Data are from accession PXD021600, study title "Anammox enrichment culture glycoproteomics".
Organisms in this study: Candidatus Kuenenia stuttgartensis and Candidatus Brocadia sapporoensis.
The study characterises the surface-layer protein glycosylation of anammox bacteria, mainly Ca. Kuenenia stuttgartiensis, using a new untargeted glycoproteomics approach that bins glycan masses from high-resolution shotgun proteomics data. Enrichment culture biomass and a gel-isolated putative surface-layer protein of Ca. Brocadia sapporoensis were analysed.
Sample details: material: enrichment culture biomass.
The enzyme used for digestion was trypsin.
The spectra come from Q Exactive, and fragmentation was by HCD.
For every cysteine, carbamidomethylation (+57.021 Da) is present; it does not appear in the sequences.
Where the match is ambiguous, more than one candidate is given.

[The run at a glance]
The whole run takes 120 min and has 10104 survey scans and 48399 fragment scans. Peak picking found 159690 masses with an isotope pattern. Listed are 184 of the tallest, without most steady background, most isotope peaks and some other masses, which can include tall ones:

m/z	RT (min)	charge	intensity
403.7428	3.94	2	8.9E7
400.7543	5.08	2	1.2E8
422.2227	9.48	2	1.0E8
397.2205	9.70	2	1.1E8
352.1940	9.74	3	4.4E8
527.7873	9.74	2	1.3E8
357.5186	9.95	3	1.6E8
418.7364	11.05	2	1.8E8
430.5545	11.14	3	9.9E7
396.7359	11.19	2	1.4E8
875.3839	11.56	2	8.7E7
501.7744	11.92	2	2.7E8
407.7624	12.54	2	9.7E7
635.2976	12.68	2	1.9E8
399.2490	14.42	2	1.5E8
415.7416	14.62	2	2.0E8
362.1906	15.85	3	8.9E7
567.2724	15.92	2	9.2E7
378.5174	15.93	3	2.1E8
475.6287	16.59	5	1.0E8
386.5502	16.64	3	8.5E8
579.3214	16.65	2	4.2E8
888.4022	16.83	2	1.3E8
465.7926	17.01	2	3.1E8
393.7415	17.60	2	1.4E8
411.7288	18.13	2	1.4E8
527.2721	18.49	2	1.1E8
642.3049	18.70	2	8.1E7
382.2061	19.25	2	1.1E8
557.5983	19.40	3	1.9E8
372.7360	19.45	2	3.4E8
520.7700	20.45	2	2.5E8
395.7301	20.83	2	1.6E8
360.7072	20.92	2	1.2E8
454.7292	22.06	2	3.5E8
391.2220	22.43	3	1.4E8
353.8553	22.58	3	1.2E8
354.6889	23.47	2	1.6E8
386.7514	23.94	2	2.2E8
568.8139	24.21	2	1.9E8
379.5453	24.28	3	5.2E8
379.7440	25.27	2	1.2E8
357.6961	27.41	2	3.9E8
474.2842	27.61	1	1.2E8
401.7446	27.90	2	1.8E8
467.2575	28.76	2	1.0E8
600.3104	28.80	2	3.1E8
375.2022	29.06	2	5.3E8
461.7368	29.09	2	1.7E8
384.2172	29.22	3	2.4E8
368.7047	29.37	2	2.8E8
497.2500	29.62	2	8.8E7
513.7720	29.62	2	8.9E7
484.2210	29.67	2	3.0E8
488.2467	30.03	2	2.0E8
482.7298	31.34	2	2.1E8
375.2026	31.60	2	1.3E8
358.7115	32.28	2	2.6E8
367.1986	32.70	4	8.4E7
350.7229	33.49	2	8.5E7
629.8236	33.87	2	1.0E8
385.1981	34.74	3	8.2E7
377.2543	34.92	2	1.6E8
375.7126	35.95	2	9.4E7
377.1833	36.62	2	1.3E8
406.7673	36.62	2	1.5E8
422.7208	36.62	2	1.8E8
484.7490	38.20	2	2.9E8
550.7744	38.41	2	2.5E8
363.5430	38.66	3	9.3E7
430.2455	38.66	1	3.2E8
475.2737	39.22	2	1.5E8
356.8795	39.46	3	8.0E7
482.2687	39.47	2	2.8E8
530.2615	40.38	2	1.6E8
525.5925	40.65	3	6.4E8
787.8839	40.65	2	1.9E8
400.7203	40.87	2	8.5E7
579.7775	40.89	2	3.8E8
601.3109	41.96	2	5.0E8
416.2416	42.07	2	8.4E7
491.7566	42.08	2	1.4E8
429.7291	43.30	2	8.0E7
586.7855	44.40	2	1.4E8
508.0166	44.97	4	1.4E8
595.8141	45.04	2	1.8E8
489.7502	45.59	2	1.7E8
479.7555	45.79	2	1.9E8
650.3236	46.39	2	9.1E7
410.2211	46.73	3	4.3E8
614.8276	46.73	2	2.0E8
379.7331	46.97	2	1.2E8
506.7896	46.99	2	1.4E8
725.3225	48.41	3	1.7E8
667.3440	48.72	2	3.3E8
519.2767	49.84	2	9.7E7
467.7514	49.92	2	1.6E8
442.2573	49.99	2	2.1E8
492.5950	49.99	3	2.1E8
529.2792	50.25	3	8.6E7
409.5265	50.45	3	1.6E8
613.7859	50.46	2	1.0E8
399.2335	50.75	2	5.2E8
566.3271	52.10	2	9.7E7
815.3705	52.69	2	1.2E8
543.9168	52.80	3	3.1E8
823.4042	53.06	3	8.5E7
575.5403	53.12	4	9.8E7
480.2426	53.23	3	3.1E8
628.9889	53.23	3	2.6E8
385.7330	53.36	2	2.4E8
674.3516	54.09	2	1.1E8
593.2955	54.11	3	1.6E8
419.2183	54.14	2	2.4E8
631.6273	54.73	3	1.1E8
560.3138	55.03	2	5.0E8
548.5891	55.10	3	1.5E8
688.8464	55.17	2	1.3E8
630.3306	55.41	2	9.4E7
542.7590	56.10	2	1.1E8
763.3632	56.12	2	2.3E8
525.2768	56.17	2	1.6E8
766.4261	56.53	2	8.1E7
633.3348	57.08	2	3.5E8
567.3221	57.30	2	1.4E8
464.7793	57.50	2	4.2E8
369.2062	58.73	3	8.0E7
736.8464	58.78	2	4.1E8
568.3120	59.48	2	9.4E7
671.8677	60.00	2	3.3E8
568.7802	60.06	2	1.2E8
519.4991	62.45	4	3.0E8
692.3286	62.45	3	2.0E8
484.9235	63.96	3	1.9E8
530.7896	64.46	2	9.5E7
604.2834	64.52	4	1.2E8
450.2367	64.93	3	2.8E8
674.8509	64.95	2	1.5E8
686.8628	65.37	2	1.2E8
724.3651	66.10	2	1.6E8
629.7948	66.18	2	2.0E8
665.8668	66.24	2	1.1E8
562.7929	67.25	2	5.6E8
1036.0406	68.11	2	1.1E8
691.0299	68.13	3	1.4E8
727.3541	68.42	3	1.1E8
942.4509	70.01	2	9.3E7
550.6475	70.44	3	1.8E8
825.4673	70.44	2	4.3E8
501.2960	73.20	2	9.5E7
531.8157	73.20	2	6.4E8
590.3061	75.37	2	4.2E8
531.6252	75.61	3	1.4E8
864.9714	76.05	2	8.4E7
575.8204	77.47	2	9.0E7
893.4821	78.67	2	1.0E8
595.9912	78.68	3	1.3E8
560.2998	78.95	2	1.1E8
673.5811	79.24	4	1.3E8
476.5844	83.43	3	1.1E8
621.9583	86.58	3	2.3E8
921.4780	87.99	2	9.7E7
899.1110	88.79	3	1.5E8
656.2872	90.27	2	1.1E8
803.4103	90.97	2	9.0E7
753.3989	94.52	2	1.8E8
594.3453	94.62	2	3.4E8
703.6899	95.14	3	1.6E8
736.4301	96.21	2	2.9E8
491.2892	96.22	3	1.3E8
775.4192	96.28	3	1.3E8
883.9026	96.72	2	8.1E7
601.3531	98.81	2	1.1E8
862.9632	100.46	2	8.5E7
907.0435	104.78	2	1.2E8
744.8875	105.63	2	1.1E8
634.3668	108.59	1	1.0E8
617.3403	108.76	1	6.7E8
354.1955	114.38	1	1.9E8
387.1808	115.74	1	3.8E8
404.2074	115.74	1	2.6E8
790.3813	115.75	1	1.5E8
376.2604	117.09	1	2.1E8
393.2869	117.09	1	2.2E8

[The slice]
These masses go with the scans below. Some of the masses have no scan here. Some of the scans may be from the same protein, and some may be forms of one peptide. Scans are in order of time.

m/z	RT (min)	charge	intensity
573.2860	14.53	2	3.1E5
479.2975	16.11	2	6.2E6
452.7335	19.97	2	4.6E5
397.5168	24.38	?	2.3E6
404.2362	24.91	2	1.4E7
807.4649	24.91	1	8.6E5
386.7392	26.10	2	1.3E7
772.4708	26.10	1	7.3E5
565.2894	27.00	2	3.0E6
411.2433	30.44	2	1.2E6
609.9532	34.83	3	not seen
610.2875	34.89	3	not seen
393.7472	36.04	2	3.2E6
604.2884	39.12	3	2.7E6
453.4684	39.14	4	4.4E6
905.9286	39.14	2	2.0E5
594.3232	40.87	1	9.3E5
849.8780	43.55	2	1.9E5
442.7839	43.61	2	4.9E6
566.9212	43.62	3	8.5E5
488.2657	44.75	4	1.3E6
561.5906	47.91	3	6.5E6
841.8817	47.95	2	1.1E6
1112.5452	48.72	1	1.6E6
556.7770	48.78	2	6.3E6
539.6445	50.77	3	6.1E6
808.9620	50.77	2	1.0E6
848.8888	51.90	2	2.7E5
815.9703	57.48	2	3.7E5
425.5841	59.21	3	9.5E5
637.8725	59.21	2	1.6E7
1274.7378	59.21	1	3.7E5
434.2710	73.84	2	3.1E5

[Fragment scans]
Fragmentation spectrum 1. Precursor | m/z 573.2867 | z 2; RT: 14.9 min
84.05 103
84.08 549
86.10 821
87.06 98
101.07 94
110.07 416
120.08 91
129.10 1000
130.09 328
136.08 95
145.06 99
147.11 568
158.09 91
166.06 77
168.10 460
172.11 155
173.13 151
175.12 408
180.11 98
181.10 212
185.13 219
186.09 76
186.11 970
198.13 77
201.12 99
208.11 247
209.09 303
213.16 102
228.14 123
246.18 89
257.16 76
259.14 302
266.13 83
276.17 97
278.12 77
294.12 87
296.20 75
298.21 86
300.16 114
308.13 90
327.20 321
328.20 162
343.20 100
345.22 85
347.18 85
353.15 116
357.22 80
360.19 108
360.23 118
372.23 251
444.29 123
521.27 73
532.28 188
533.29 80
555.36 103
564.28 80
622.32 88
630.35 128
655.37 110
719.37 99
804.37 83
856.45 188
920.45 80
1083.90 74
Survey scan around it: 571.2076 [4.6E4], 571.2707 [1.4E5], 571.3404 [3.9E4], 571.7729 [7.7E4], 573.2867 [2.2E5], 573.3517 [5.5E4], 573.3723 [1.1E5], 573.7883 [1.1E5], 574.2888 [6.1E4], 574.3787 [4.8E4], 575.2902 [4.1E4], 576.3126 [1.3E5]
Peak annotations: {"129.10": "y1-H2O", "86.10": "immonium L/I", "147.11": "y1", "84.08": "immonium K-NH3", "130.09": "y1-NH3", "209.09": "b2-NH3", "208.11": "b2-H2O", "856.45": "y9-CH4SO", "353.15": "b4-NH3", "655.37": "y6-CH4SO", "360.19": "y6²⁺", "84.05": "immonium Q-NH3", "719.37": "y6", "87.06": "immonium N", "101.07": "a1", "622.32": "y5", "357.22": "y3-NH3", "564.28": "precursor-H2O²⁺", "920.45": "y9", "198.13": "a2", "521.27": "y4"}
Candidate: QPSGGPTM(ox)NIK [99%]
Protein: Formate--tetrahydrofolate ligase (ftsH, Q1PUK7, Kuenenia stuttgartiensis)

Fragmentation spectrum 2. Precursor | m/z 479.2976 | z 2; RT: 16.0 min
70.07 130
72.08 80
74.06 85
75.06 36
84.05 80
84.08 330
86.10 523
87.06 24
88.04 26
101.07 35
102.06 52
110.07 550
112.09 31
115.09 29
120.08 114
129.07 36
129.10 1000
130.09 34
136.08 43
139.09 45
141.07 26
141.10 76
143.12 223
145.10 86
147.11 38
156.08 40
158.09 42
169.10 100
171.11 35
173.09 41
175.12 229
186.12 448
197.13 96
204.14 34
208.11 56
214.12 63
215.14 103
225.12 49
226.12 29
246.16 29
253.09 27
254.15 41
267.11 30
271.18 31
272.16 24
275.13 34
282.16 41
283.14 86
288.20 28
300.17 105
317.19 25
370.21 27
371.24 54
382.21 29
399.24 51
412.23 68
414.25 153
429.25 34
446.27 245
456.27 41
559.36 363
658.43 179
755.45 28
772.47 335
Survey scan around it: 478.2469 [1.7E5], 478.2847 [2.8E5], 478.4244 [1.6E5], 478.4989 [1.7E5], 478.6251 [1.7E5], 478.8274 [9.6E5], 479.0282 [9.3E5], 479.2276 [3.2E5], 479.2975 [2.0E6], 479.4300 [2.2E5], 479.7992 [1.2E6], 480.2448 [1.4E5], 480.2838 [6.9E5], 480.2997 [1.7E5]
Peak annotations: {"86.10": "immonium L/I", "186.12": "b2", "559.36": "y5", "772.47": "y7", "84.08": "immonium K-NH3", "446.27": "y4", "175.12": "y1", "143.12": "internal-IG-CO", "658.43": "y6", "300.17": "b3", "215.14": "internal-TI", "169.10": "b2-NH3", "197.13": "internal-TI-H2O", "283.14": "b3-NH3", "74.06": "immonium T", "72.08": "immonium V", "214.12": "internal-NV", "371.24": "y3-H2O", "399.24": "b4", "158.09": "y1-NH3", "282.16": "b3-H2O", "254.15": "internal-IGT-H2O", "171.11": "internal-IG", "429.25": "y4-NH3", "112.09": "immonium R-NH3", "271.18": "y2-NH3", "382.21": "b4-NH3", "288.20": "y2", "755.45": "y7-NH3", "272.16": "internal-IGT", "87.06": "immonium N"}
Candidate: GKNVIGTIR [99%]
Protein: Formate--tetrahydrofolate ligase (ftsH, Q1PUK7, Kuenenia stuttgartiensis)

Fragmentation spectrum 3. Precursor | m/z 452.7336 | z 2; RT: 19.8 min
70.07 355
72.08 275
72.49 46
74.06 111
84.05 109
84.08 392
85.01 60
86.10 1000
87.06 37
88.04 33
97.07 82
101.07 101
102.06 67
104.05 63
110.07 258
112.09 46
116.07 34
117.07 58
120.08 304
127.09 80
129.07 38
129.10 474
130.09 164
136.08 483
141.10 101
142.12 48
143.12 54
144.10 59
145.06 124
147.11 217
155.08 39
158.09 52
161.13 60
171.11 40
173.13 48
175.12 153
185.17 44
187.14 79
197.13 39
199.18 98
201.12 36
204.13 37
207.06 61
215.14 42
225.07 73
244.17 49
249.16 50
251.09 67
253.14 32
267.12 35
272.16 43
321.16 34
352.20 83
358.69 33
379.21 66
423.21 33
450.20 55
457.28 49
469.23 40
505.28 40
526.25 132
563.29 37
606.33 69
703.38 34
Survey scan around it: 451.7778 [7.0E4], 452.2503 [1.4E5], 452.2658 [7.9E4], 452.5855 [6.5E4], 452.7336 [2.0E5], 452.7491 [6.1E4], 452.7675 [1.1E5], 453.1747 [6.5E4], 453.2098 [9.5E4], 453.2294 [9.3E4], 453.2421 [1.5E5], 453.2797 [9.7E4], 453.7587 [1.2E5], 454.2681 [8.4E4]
Peak annotations: {"86.10": "immonium L/I", "129.10": "y1-H2O", "84.08": "immonium K-NH3", "70.07": "immonium P", "147.11": "y1", "130.09": "y1-NH3", "145.06": "b2", "74.06": "immonium T", "352.20": "y6²⁺", "606.33": "y5", "104.05": "immonium M", "117.07": "a2", "505.28": "y4", "87.06": "immonium N", "703.38": "y6", "253.14": "y4²⁺"}
Candidate: SGGPTMNIK [75%]
Protein: Formate--tetrahydrofolate ligase (ftsH, Q1PUK7, Kuenenia stuttgartiensis), if the peptide is right

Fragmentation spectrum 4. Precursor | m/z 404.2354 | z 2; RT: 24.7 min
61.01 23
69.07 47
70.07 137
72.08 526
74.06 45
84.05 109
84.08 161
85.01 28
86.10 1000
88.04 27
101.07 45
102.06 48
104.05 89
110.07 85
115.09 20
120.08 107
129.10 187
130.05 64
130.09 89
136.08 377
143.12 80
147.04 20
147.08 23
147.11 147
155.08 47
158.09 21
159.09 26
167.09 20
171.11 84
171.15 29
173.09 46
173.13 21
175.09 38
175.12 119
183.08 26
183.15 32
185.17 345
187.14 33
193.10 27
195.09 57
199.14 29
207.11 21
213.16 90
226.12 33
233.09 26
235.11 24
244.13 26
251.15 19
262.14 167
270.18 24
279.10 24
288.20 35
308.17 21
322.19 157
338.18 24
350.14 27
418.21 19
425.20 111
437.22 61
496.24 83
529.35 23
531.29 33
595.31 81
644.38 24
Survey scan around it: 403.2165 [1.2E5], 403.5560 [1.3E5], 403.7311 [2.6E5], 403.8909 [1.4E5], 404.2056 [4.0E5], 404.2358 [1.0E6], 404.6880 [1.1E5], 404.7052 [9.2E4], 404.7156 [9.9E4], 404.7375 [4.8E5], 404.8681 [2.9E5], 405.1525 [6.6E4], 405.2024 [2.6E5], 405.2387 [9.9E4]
Peak annotations: {"86.10": "immonium L/I", "72.08": "immonium V", "136.08": "immonium Y", "185.17": "a2", "129.10": "y1-H2O", "262.14": "y2", "84.08": "immonium K-NH3", "147.11": "y1", "425.20": "y3", "213.16": "b2", "130.09": "y1-NH3", "171.11": "internal-VA", "496.24": "y4", "595.31": "y5", "143.12": "internal-VA-CO", "171.15": "internal-VV-CO", "199.14": "internal-VV", "88.04": "immonium D", "350.14": "internal-AYD", "244.13": "y2-H2O", "279.10": "internal-YD", "235.11": "internal-AY", "270.18": "internal-VVA", "207.11": "internal-AY-CO"}
Candidate: IVVAYDK [98%]
Protein: Formate--tetrahydrofolate ligase (ftsH, Q1PUK7, Kuenenia stuttgartiensis)

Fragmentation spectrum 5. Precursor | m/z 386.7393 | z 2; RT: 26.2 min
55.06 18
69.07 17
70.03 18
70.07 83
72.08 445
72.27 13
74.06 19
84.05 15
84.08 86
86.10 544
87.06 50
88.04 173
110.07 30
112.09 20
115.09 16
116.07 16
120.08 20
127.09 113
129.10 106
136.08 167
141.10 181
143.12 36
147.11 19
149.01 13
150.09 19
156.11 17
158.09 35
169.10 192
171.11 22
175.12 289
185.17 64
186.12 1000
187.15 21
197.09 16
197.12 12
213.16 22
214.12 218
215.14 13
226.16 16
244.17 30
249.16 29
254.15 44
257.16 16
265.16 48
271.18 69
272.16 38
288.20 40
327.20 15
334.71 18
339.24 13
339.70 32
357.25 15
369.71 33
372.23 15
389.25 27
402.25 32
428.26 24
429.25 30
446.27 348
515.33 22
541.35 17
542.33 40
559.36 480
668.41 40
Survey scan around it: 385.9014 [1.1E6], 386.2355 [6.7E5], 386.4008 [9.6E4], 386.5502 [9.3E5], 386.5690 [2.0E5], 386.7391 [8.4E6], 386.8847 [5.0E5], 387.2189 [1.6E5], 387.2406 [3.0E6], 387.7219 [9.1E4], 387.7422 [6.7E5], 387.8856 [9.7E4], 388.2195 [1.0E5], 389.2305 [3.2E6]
Against scan 2, the neutral mass is about 185.12 Da lighter. The peaks in common include scan 2's y1, y2, y4 and y5. Moved by the same mass: scan 2's b4 to 214.12 (b2 here).
Peak annotations: {"186.12": "a2", "86.10": "immonium L/I", "559.36": "y5", "72.08": "immonium V", "446.27": "y4", "175.12": "y1", "214.12": "b2", "271.18": "y2-NH3", "185.17": "internal-VI-CO", "87.06": "a1", "254.15": "internal-IGT-H2O", "288.20": "y2", "542.33": "y5-NH3", "272.16": "internal-IGT", "143.12": "internal-IG-CO", "158.09": "y1-NH3", "429.25": "y4-NH3", "389.25": "y3", "428.26": "y4-H2O", "171.11": "internal-IG", "213.16": "internal-VI", "187.15": "internal-TI-CO", "112.09": "immonium R-NH3", "74.06": "immonium T", "541.35": "y5-H2O", "197.09": "b2-NH3", "327.20": "b3", "372.23": "y3-NH3", "215.14": "internal-TI"}
Candidate: NVIGTIR [99%]
Protein: Formate--tetrahydrofolate ligase (ftsH, Q1PUK7, Kuenenia stuttgartiensis)

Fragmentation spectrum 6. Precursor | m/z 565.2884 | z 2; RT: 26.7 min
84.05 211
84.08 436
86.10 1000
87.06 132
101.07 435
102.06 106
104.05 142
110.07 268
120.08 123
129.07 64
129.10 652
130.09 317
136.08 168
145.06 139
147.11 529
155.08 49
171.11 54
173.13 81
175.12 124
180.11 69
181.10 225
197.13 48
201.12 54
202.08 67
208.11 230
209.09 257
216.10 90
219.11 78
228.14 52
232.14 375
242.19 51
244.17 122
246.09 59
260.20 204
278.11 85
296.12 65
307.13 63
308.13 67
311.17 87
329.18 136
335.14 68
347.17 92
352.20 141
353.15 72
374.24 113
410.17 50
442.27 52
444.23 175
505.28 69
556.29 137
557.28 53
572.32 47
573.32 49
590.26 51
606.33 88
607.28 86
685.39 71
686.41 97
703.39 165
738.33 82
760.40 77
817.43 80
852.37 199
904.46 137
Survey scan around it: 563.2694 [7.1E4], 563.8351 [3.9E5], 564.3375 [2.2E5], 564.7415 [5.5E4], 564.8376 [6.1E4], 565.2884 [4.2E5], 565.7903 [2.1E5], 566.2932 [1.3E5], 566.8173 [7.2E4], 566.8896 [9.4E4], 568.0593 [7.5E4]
Compared with scan 1, this peptide measures about 16.00 Da lighter. Shared peaks include scan 1's y1. Moved by the same mass, divided by the ion's charge: scan 1's y4 to 505.28, y5 to 606.33, y6 to 703.39, y6²⁺ to 352.20, y9 to 904.46.
Peak annotations: {"86.10": "immonium L/I", "129.10": "y1-H2O", "147.11": "y1", "84.08": "immonium K-NH3", "101.07": "a1", "130.09": "y1-NH3", "209.09": "b2-NH3", "208.11": "b2-H2O", "84.05": "immonium Q-NH3", "260.20": "y2", "852.37": "b9-H2O", "703.39": "y6", "104.05": "immonium M", "352.20": "y6²⁺", "145.06": "internal-SG", "904.46": "y9", "556.29": "precursor-H2O²⁺", "87.06": "immonium N", "374.24": "y3", "606.33": "y5", "738.33": "b8-H2O", "817.43": "y8", "760.40": "y7", "353.15": "b4-NH3", "505.28": "y4", "202.08": "internal-SGG", "296.12": "b3-NH3", "246.09": "internal-MN", "557.28": "internal-PTMNI", "228.14": "internal-NI", "242.19": "y2-H2O", "410.17": "b5-NH3", "155.08": "internal-GP"}
Candidate: QPSGGPTMNIK [99%]
Protein: Formate--tetrahydrofolate ligase (ftsH, Q1PUK7, Kuenenia stuttgartiensis)

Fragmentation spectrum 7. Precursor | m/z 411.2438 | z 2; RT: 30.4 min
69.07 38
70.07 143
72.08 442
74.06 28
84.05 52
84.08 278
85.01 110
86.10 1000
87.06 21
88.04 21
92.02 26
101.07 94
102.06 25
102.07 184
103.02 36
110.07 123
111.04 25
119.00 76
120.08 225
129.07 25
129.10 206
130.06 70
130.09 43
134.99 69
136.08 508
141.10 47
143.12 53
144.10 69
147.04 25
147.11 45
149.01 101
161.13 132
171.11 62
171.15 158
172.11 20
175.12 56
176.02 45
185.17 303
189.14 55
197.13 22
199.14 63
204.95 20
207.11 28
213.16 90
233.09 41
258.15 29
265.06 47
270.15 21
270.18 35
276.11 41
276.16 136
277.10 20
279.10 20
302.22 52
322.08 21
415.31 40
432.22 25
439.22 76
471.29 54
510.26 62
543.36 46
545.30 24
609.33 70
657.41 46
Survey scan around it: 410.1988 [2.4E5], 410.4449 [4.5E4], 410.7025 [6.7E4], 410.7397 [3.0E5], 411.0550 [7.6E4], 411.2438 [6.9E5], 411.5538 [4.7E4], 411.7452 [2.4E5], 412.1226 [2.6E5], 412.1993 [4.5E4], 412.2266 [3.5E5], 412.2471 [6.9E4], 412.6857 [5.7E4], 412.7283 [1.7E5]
Peak annotations: none made
Candidate: none found

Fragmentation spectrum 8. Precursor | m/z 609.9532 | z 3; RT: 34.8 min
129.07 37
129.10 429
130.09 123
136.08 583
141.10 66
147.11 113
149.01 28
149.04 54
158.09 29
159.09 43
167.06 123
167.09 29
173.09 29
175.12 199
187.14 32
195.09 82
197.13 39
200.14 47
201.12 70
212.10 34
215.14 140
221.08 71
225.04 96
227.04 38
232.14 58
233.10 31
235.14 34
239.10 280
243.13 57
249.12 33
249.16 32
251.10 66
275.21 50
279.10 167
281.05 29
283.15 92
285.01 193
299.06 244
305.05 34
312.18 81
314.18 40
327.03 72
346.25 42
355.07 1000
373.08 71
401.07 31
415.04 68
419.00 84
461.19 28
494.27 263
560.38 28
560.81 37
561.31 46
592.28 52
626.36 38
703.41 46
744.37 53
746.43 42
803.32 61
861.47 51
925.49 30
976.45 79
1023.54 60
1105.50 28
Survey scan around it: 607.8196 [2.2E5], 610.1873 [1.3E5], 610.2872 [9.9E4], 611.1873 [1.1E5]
Peak annotations: {"136.08": "immonium Y", "129.10": "y1-H2O", "130.09": "y1-NH3", "147.11": "y1", "803.32": "b6", "861.47": "y8", "275.21": "y2", "346.25": "y3", "212.10": "b2-CH4SO", "560.38": "y5"}
Candidate: M(ox)QHEFNYDDATLAKK isolated at M+1 [85%] or MQH(ox)EFNYDDATLAKK isolated at M+1 [5%]
The peaks do not settle the modification site.
Protein: Formate--tetrahydrofolate ligase (ftsH, Q1PUK7, Kuenenia stuttgartiensis)

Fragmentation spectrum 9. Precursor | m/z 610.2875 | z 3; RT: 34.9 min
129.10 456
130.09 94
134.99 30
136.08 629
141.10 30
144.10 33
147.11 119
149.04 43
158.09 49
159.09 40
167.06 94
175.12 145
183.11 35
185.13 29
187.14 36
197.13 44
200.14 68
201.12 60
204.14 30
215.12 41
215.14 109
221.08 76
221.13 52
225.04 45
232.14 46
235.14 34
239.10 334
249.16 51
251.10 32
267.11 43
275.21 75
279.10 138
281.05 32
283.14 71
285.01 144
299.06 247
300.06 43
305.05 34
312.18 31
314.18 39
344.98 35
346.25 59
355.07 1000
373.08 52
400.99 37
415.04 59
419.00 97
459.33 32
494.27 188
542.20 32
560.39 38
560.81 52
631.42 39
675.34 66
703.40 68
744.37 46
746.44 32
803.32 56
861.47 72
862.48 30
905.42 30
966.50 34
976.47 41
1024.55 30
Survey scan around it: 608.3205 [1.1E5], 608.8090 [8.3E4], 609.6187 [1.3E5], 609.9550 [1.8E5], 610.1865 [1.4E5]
Peak annotations: {"136.08": "immonium Y", "129.10": "y1-H2O", "147.11": "y1", "130.09": "y1-NH3", "275.21": "y2", "861.47": "y8", "346.25": "y3", "803.32": "b6", "631.42": "y6", "560.39": "y5", "542.20": "b4", "746.44": "y7", "459.33": "y4", "1024.55": "y9"}
Candidate: M(ox)QHEFNYDDATLAKK isolated at M+2 [95%] or MQH(ox)EFNYDDATLAKK isolated at M+2 [5%]
The peaks do not settle the modification site.
Protein: Formate--tetrahydrofolate ligase (ftsH, Q1PUK7, Kuenenia stuttgartiensis)

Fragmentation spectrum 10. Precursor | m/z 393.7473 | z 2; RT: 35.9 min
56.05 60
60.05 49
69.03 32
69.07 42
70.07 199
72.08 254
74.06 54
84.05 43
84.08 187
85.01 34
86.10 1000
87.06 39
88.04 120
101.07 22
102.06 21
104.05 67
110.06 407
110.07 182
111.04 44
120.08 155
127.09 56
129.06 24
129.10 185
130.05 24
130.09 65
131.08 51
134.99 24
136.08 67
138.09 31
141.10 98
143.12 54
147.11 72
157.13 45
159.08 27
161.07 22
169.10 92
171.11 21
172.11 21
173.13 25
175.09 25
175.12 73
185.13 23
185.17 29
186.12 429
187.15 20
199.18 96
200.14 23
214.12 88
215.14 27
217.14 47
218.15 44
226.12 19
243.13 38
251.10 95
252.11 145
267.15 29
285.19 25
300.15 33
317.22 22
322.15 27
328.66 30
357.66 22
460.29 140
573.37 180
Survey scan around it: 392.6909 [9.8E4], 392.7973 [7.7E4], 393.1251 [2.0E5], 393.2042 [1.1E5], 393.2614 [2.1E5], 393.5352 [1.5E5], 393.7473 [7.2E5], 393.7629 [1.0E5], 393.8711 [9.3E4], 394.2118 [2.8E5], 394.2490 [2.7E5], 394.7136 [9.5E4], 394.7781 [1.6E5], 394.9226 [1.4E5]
Peak annotations: none made
Candidate: none found

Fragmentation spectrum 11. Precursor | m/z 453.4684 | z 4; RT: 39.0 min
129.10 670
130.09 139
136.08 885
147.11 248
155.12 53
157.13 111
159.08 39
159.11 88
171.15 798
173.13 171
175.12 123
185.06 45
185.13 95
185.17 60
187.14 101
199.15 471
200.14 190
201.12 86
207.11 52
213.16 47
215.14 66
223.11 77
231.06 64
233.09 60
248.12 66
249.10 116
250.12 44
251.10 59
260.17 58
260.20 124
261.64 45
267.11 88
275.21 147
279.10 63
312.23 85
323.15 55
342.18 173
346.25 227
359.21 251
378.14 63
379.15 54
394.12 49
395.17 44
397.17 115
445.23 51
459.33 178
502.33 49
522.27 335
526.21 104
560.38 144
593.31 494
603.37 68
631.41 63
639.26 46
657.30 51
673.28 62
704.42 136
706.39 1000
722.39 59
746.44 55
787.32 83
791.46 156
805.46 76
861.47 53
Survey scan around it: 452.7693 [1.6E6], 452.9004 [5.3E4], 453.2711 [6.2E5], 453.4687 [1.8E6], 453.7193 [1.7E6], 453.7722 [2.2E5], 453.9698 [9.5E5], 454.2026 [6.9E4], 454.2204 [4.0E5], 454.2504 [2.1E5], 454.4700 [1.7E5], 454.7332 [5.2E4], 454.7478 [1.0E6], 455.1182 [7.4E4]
Peak annotations: {"136.08": "immonium Y", "129.10": "y1-H2O", "147.11": "y1", "346.25": "y3", "459.33": "y4", "275.21": "y2", "560.38": "y5", "130.09": "y1-NH3", "397.17": "b3", "526.21": "b4", "787.32": "b6", "631.41": "y6", "673.28": "b5", "746.44": "y7", "379.15": "b3-H2O", "861.47": "y8", "395.17": "internal-QHE"}
Candidate: MQHEFNYDDATLAKK [99%]
Protein: Formate--tetrahydrofolate ligase (ftsH, Q1PUK7, Kuenenia stuttgartiensis)
Likely co-fragmented peptide: LSTTLEIK [z=2] - b2 201.12, y2 260.20, y4 502.33, y5 603.37, y6 704.42, y7 791.46

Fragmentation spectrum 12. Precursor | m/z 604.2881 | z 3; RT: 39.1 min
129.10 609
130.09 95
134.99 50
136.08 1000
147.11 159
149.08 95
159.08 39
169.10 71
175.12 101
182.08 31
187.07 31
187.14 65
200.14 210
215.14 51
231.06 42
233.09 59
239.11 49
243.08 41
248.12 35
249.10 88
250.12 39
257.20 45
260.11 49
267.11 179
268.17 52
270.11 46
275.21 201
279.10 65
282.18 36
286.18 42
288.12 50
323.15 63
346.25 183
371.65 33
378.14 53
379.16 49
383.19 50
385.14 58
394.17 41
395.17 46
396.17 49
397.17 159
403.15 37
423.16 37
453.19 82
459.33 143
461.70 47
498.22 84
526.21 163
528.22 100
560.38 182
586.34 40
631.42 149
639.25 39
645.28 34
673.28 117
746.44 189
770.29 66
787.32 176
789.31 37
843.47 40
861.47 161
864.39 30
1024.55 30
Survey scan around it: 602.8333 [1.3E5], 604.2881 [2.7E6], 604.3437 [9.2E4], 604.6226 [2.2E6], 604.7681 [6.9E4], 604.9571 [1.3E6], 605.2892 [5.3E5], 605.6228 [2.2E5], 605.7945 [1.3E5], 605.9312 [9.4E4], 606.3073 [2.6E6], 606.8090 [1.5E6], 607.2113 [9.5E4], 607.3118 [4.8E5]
Same neutral mass as scan 11, at another charge and at about the same time. Recurring here: that scan's y1, y2, y3, y4, y5, y6, y7 and y8.
Peak annotations: {"136.08": "immonium Y", "129.10": "y1-H2O", "200.14": "internal-AK", "275.21": "y2", "746.44": "y7", "346.25": "y3", "560.38": "y5", "267.11": "internal-HE", "787.32": "b6", "526.21": "b4", "861.47": "y8", "397.17": "b3", "147.11": "y1", "631.42": "y6", "459.33": "y4", "673.28": "b5", "528.22": "internal-HEFN", "130.09": "y1-NH3", "249.10": "internal-HE-H2O", "770.29": "b6-NH3", "187.14": "internal-TL-CO", "279.10": "internal-YD", "268.17": "internal-ATL-H2O", "215.14": "internal-TL", "288.12": "internal-DAT", "379.16": "b3-H2O", "260.11": "b2", "239.11": "internal-HE-CO", "270.11": "internal-DAT-H2O", "395.17": "internal-QHE", "257.20": "y2-H2O", "286.18": "internal-ATL", "231.06": "internal-DD", "394.17": "b6²⁺", "243.08": "b2-NH3", "843.47": "y8-H2O", "159.08": "internal-DA-CO", "403.15": "internal-DDAT", "645.28": "a5", "187.07": "internal-DA"}
Candidate: MQHEFNYDDATLAKK [99%]
Protein: Formate--tetrahydrofolate ligase (ftsH, Q1PUK7, Kuenenia stuttgartiensis)

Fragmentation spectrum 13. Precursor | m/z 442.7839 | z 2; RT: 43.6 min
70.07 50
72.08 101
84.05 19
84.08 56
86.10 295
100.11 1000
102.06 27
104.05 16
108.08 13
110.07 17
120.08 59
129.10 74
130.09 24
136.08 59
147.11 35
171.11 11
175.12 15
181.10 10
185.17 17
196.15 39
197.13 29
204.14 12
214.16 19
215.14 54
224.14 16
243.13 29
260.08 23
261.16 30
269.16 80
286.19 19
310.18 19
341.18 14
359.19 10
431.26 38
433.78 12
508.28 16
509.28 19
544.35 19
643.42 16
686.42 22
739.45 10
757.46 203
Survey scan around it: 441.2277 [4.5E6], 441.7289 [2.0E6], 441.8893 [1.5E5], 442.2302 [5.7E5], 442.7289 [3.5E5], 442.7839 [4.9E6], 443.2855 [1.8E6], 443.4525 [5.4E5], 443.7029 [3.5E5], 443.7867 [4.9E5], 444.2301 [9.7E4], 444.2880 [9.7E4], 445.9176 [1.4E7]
Peak annotations: {"86.10": "immonium L/I", "72.08": "immonium V", "129.10": "y1-H2O", "84.08": "immonium K-NH3", "431.26": "y5", "147.11": "y1", "261.16": "y3", "130.09": "y1-NH3", "214.16": "a2", "544.35": "y6", "84.05": "immonium Q-NH3", "224.14": "b2-H2O", "643.42": "y7", "204.14": "y2", "433.78": "precursor-H2O²⁺"}
Candidate: QIVIGLGGK [99%]
Protein: Formate--tetrahydrofolate ligase (ftsH, Q1PUK7, Kuenenia stuttgartiensis)

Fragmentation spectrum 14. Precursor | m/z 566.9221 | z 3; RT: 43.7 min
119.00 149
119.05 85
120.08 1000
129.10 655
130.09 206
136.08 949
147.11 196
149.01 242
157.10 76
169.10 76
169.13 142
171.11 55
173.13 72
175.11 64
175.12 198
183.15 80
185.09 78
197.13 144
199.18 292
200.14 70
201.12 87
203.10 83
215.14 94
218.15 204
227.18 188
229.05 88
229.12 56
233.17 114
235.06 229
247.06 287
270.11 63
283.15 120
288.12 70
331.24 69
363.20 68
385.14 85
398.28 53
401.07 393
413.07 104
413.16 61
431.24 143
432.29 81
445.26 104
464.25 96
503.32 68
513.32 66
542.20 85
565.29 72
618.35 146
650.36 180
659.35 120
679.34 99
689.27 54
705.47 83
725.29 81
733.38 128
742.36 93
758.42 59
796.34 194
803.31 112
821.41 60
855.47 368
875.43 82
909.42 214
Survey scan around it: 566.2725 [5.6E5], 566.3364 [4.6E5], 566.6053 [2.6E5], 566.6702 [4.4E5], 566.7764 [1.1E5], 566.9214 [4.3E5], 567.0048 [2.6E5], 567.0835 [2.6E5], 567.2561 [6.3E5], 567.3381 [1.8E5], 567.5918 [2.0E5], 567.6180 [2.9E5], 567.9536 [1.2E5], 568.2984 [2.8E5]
Peak annotations: {"120.08": "immonium F", "136.08": "immonium Y", "129.10": "y1-H2O", "130.09": "y1-NH3", "218.15": "y2", "147.11": "y1", "618.35": "y6", "733.38": "y7", "803.31": "b6", "201.12": "y2-NH3", "542.20": "b4", "432.29": "y4", "200.14": "y2-H2O", "288.12": "internal-DAT", "331.24": "y3", "503.32": "y5", "270.11": "internal-DAT-H2O", "413.16": "b3", "689.27": "b5"}
Candidate: M(ox)QHEFNYDDATLAK [98%]
Protein: Formate--tetrahydrofolate ligase (ftsH, Q1PUK7, Kuenenia stuttgartiensis)
Likely co-fragmented peptide: KGIVPPIHPVIDQQR [z=3] - y1 175.12, y3 431.24, b7 705.47, y6 758.42, y7 855.47

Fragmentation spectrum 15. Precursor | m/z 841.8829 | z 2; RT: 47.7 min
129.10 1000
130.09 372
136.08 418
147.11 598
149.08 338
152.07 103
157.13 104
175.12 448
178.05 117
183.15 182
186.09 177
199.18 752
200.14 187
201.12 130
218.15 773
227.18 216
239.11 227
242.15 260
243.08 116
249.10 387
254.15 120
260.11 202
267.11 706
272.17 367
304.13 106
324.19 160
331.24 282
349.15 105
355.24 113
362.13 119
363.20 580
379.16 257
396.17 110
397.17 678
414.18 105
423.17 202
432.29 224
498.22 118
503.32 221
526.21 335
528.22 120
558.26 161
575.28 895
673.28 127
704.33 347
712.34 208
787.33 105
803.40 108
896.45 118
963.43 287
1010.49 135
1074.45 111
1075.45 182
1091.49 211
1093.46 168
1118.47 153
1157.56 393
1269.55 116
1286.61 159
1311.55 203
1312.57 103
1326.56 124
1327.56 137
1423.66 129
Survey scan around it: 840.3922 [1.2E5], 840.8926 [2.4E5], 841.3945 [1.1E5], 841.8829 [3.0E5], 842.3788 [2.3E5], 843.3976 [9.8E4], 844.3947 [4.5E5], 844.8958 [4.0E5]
Compared with scan 14, the neutral mass is about 15.99 Da lighter. Shared peaks include that scan's y1, y2, y3, y4 and y5. Shifted by that mass: scan 14's b3 to 397.17, b4 to 526.21, b5 to 673.28, b6 to 787.33.
Peak annotations: {"129.10": "y1-H2O", "218.15": "y2", "397.17": "b3", "147.11": "y1", "136.08": "immonium Y", "1157.56": "y10", "130.09": "y1-NH3", "526.21": "b4", "331.24": "y3", "379.16": "b3-H2O", "432.29": "y4", "503.32": "y5", "712.34": "y12²⁺", "260.11": "b2", "200.14": "y2-H2O", "1286.61": "y11", "1010.49": "y9", "201.12": "y2-NH3", "1423.66": "y12", "673.28": "b5", "528.22": "internal-HEFN", "498.22": "a4", "896.45": "y8", "243.08": "b2-NH3", "1269.55": "y11-NH3", "396.17": "internal-HEF-H2O", "414.18": "internal-HEF", "787.33": "b6"}
Candidate: MQHEFNYDDATLAK [99%]
Protein: Formate--tetrahydrofolate ligase (ftsH, Q1PUK7, Kuenenia stuttgartiensis)

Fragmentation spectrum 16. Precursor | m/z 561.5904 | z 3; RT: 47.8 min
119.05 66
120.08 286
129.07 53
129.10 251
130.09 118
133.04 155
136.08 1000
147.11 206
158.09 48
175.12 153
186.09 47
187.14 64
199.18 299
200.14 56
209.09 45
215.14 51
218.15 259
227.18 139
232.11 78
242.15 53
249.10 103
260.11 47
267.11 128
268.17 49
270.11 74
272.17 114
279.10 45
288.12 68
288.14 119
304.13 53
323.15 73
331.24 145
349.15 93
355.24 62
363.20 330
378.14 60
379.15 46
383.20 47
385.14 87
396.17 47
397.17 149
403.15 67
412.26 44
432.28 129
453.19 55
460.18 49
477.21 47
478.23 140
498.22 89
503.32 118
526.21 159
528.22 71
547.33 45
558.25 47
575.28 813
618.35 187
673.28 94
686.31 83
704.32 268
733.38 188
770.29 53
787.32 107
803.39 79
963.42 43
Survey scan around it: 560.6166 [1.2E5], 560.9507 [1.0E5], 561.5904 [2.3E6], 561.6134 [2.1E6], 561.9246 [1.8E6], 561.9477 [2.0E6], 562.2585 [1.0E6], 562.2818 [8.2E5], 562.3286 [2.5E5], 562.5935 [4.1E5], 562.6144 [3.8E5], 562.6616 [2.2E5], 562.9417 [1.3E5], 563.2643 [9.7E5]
The same neutral mass as scan 15, at another charge and at about the same time. The peaks in common include scan 15's b4, b5, b6, y1, y2, y3, y4 and y5.
Peak annotations: {"136.08": "immonium Y", "120.08": "immonium F", "218.15": "y2", "129.10": "y1-H2O", "147.11": "y1", "733.38": "y7", "618.35": "y6", "526.21": "b4", "397.17": "b3", "331.24": "y3", "432.28": "y4", "267.11": "internal-HE", "130.09": "y1-NH3", "503.32": "y5", "787.32": "b6", "249.10": "internal-HE-H2O", "673.28": "b5", "232.11": "a2", "270.11": "internal-DAT-H2O", "528.22": "internal-HEFN", "288.12": "internal-DAT", "403.15": "internal-DDAT", "187.14": "internal-TL-CO", "200.14": "y2-H2O", "770.29": "b6-NH3", "215.14": "internal-TL", "260.11": "b2", "379.15": "b3-H2O", "279.10": "internal-YD"}
Candidate: MQHEFNYDDATLAK [99%]
Protein: Formate--tetrahydrofolate ligase (ftsH, Q1PUK7, Kuenenia stuttgartiensis)

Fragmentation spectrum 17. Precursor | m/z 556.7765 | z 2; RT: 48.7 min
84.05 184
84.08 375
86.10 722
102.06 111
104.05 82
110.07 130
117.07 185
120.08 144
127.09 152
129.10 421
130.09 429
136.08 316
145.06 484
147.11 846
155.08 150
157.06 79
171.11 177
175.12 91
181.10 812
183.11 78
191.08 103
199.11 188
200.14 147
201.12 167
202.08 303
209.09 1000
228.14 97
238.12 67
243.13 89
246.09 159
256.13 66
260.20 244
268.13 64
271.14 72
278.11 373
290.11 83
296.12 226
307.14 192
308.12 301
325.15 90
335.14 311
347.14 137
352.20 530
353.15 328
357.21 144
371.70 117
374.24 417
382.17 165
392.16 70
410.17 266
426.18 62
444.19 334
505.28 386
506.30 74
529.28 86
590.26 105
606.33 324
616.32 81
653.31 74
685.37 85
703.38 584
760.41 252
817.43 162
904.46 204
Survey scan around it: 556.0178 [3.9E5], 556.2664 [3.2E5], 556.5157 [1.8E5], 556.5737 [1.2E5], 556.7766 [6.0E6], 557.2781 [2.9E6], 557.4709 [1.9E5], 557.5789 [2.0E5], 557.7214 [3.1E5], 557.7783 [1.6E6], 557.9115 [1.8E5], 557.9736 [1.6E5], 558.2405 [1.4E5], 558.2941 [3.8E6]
Relative to scan 6, the neutral mass is about 17.02 Da lighter. Recurring here: that scan's y3, y4, y5, y6, y6²⁺, y7, y8 and y9.
Peak annotations: {"209.09": "b2", "147.11": "y1", "181.10": "a2", "86.10": "immonium L/I", "703.38": "y6", "352.20": "y6²⁺", "145.06": "internal-SG", "130.09": "y1-NH3", "129.10": "y1-H2O", "374.24": "y3", "505.28": "y4", "84.08": "immonium K-NH3", "278.11": "b3-H2O", "444.19": "internal-PTMN", "353.15": "b4", "606.33": "y5", "335.14": "b4-H2O", "202.08": "internal-SGG", "410.17": "b5", "760.41": "y7", "260.20": "y2", "296.12": "b3", "904.46": "y9", "199.11": "internal-PT", "117.07": "internal-SG-CO", "84.05": "a1", "171.11": "internal-PT-CO", "382.17": "a5", "817.43": "y8", "246.09": "internal-MN", "127.09": "internal-GP-CO", "155.08": "internal-GP", "200.14": "internal-NI-CO", "357.21": "y3-NH3", "347.14": "internal-TMN", "371.70": "y7-H2O²⁺", "590.26": "b7-H2O", "191.08": "b2-H2O", "228.14": "internal-NI", "325.15": "a4", "685.37": "y6-H2O", "104.05": "immonium M", "392.16": "b5-H2O", "238.12": "internal-GPT-H2O", "256.13": "internal-GPT", "268.13": "a3"}
Candidate: (pyro)-QPSGGPTMNIK [99%]
Protein: Formate--tetrahydrofolate ligase (ftsH, Q1PUK7, Kuenenia stuttgartiensis)

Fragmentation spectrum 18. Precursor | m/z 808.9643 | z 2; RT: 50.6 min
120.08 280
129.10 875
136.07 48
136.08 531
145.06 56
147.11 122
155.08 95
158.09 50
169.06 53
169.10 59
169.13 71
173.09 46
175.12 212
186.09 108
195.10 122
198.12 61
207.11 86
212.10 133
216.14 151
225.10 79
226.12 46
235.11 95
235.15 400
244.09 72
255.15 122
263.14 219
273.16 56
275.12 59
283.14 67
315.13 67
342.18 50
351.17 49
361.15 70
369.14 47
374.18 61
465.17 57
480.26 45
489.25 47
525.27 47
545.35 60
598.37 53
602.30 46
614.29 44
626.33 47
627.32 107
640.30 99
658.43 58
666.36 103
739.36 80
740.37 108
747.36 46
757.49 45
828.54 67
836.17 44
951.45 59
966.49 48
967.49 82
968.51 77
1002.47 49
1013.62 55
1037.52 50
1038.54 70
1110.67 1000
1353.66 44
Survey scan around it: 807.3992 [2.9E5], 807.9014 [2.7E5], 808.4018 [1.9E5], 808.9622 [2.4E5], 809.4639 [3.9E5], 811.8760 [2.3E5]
Peak annotations: {"1110.67": "y11", "120.08": "immonium F", "175.12": "y1", "255.15": "internal-GSK-H2O", "235.11": "b2", "207.11": "a2", "361.15": "b4-H2O", "283.14": "internal-PNA", "828.54": "y8", "545.35": "y5", "658.43": "y6", "273.16": "internal-GSK", "1013.62": "y10", "158.09": "y1-NH3", "489.25": "b5-H2O", "757.49": "y7", "480.26": "b10²⁺"}
Candidate: FSGSKPNAAVLVATVR [99%]
Protein: Formate--tetrahydrofolate ligase (ftsH, Q1PUK7, Kuenenia stuttgartiensis)
Likely co-fragmented peptide: YVANEAGAVVDQSYK [z=2] - y1 147.11, b2 263.14, y4 525.27, y5 640.30, y6 739.36, y9 966.49

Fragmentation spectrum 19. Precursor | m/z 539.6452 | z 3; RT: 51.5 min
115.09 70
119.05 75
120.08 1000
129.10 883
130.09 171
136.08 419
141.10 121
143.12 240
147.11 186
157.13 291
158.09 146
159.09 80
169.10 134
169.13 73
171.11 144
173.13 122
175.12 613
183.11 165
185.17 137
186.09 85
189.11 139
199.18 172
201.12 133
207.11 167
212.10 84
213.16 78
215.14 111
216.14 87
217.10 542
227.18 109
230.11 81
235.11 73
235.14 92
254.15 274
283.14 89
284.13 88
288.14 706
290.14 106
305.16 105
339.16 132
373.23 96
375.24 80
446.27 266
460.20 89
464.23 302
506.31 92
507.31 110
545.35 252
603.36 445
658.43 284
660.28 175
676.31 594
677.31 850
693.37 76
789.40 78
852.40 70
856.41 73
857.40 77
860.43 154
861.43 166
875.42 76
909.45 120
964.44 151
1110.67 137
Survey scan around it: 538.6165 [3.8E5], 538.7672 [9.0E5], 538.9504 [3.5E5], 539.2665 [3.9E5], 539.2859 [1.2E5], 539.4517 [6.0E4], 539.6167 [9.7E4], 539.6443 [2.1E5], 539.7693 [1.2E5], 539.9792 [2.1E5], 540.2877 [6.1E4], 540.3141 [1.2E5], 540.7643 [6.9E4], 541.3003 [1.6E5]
Same neutral mass as scan 18, in a different charge state. Recurring here: scan 18's b2, y1, y5, y6 and y11.
Peak annotations: {"120.08": "immonium F", "175.12": "y1", "217.10": "b2-H2O", "658.43": "y6", "446.27": "y4", "545.35": "y5", "207.11": "a2", "861.43": "b9+i", "860.43": "b9", "158.09": "y1-NH3", "1110.67": "y11", "507.31": "y10²⁺", "283.14": "internal-PNA", "375.24": "y3", "789.40": "b8", "235.11": "b2"}
Candidate: FSGSKPNAAVLVATVR [99%]
Protein: Formate--tetrahydrofolate ligase (ftsH, Q1PUK7, Kuenenia stuttgartiensis)

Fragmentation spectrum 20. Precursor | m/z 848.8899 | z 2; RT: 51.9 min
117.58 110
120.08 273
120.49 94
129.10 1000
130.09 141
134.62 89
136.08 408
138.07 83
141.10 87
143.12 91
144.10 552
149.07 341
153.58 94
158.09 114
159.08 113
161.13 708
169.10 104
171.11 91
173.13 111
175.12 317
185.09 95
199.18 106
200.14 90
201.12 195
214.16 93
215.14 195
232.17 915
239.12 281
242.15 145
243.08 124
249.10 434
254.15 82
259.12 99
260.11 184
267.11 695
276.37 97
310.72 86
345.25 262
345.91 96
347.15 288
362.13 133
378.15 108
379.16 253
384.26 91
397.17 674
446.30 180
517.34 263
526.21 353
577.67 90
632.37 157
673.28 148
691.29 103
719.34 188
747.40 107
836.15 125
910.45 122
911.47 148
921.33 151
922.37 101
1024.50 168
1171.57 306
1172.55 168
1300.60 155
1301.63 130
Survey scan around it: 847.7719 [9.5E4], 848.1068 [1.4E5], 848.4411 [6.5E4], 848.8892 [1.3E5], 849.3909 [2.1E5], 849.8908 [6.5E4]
Peak annotations: none made
Candidate: no confident match

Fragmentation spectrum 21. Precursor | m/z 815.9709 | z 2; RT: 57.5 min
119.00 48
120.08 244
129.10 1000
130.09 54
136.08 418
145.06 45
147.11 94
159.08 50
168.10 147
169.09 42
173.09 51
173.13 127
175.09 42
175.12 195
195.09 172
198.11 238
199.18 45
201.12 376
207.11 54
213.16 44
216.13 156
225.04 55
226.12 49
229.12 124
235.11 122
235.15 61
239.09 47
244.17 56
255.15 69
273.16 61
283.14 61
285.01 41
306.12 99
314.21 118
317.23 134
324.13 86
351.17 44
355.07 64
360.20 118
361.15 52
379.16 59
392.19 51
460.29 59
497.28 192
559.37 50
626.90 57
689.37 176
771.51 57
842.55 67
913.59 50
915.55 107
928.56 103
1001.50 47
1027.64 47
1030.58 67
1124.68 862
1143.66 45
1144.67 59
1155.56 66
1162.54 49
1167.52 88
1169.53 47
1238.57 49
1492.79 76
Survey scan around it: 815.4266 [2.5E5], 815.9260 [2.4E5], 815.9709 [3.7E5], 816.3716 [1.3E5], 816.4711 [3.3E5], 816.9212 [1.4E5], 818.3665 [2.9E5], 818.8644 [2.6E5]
Peak annotations: none made
Candidate: unassigned

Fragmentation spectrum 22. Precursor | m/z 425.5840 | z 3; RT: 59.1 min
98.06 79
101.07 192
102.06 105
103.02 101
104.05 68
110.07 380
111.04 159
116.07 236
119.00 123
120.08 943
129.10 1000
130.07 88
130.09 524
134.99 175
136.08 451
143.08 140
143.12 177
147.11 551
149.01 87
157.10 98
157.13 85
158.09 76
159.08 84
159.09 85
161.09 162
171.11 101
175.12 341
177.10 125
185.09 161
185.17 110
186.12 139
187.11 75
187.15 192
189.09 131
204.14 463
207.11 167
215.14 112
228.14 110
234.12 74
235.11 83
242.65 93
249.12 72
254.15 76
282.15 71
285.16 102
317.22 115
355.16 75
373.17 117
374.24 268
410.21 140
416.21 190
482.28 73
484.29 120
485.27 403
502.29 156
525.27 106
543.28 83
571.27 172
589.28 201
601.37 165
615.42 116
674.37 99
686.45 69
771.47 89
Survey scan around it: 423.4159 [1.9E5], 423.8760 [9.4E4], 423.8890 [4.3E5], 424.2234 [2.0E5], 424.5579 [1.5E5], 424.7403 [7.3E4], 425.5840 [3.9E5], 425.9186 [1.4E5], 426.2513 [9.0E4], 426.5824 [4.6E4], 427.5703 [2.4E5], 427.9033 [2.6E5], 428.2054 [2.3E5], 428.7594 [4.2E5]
Peak annotations: {"129.10": "y1-H2O", "147.11": "y1", "130.09": "y1-NH3", "204.14": "y2", "485.27": "y5-NH3", "374.24": "y4", "101.07": "immonium Q", "601.37": "y6", "161.09": "a2", "186.12": "y2-H2O", "189.09": "b2", "373.17": "b4-H2O", "317.22": "y3", "228.14": "internal-GLG", "285.16": "internal-VQG", "543.28": "b6-H2O", "187.11": "y2-NH3"}
Candidate: STTTIGLVQGLGK [99%]
Protein: Formate--tetrahydrofolate ligase (ftsH, Q1PUK7, Kuenenia stuttgartiensis)

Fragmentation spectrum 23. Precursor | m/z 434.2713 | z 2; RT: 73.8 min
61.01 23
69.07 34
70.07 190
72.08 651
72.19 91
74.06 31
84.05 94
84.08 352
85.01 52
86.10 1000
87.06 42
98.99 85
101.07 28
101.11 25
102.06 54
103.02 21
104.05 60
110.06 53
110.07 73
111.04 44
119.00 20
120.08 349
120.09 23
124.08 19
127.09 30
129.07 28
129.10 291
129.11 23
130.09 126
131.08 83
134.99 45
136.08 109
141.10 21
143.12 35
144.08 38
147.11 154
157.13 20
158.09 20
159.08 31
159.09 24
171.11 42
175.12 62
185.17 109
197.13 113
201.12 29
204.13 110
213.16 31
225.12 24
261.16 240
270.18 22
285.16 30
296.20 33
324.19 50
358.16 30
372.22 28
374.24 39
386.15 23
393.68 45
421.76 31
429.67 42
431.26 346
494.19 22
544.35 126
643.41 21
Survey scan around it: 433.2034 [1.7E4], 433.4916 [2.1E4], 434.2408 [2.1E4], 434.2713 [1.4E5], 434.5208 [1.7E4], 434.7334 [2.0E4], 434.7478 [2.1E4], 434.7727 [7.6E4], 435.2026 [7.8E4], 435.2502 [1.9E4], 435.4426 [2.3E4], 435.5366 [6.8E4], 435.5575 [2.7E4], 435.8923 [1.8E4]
Relative to scan 13, the neutral mass is about 17.03 Da lighter. The peaks in common include scan 13's y1, y2, y3, y5, y6 and y7.
Peak annotations: {"86.10": "immonium L/I", "72.08": "immonium V", "84.08": "immonium K-NH3", "431.26": "y5", "129.10": "y1-H2O", "261.16": "y3", "147.11": "y1", "544.35": "y6", "130.09": "y1-NH3", "197.13": "a2", "204.13": "y2", "185.17": "internal-IV-CO", "84.05": "a1", "324.19": "b3", "171.11": "internal-IG", "374.24": "y4", "143.12": "internal-IG-CO", "296.20": "a3", "213.16": "internal-IV", "285.16": "internal-GLGG", "101.07": "immonium Q", "101.11": "immonium K", "225.12": "b2", "270.18": "internal-VIG", "643.41": "y7"}
Candidate: (pyro)-QIVIGLGGK [99%]
Protein: Formate--tetrahydrofolate ligase (ftsH, Q1PUK7, Kuenenia stuttgartiensis)

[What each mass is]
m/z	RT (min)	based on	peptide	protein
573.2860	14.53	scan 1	QPSGGPTM(ox)NIK	ftsH
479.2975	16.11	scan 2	GKNVIGTIR	ftsH
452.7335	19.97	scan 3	SGGPTMNIK (uncertain)	ftsH, if the peptide is right
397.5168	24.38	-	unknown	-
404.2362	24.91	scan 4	IVVAYDK	ftsH
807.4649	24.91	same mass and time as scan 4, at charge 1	IVVAYDK	ftsH
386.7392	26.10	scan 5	NVIGTIR	ftsH
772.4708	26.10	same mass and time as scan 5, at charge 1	NVIGTIR	ftsH
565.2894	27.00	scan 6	QPSGGPTMNIK	ftsH
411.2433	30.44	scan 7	unknown	-
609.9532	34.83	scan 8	M(ox)QHEFNYDDATLAKK isolated at M+1 (site uncertain)	ftsH
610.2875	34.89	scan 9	M(ox)QHEFNYDDATLAKK isolated at M+2 (site uncertain)	ftsH
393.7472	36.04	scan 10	unknown	-
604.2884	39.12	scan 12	MQHEFNYDDATLAKK	ftsH
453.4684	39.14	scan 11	MQHEFNYDDATLAKK	ftsH
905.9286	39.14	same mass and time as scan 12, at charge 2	MQHEFNYDDATLAKK	ftsH
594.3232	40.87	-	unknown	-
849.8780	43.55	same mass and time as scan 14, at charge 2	M(ox)QHEFNYDDATLAK	ftsH
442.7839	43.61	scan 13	QIVIGLGGK	ftsH
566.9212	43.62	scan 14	M(ox)QHEFNYDDATLAK	ftsH
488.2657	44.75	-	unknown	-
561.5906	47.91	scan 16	MQHEFNYDDATLAK	ftsH
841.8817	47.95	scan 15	MQHEFNYDDATLAK	ftsH
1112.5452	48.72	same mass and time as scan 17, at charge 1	(pyro)-QPSGGPTMNIK	ftsH
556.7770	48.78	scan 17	(pyro)-QPSGGPTMNIK	ftsH
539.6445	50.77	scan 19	FSGSKPNAAVLVATVR	ftsH
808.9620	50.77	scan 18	FSGSKPNAAVLVATVR	ftsH
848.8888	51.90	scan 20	unknown	-
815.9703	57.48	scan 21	unknown	-
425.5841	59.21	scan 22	STTTIGLVQGLGK	ftsH
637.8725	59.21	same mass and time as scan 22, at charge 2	STTTIGLVQGLGK	ftsH
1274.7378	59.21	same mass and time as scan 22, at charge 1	STTTIGLVQGLGK	ftsH
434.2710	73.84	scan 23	(pyro)-QIVIGLGGK	ftsH

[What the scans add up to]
- Scans 1, 2, 4, 5, 6, 8, 9, 11, 12, 13, 14, 15, 16, 17, 18, 19, 22 and 23: 9 peptides of Formate--tetrahydrofolate ligase (ftsH, Q1PUK7, Kuenenia stuttgartiensis). These scans cover residues 81-93, 95-114, 157-171, 198-206, 244-250 and 339-354 of its 587 residues. Scan 3 may belong here too.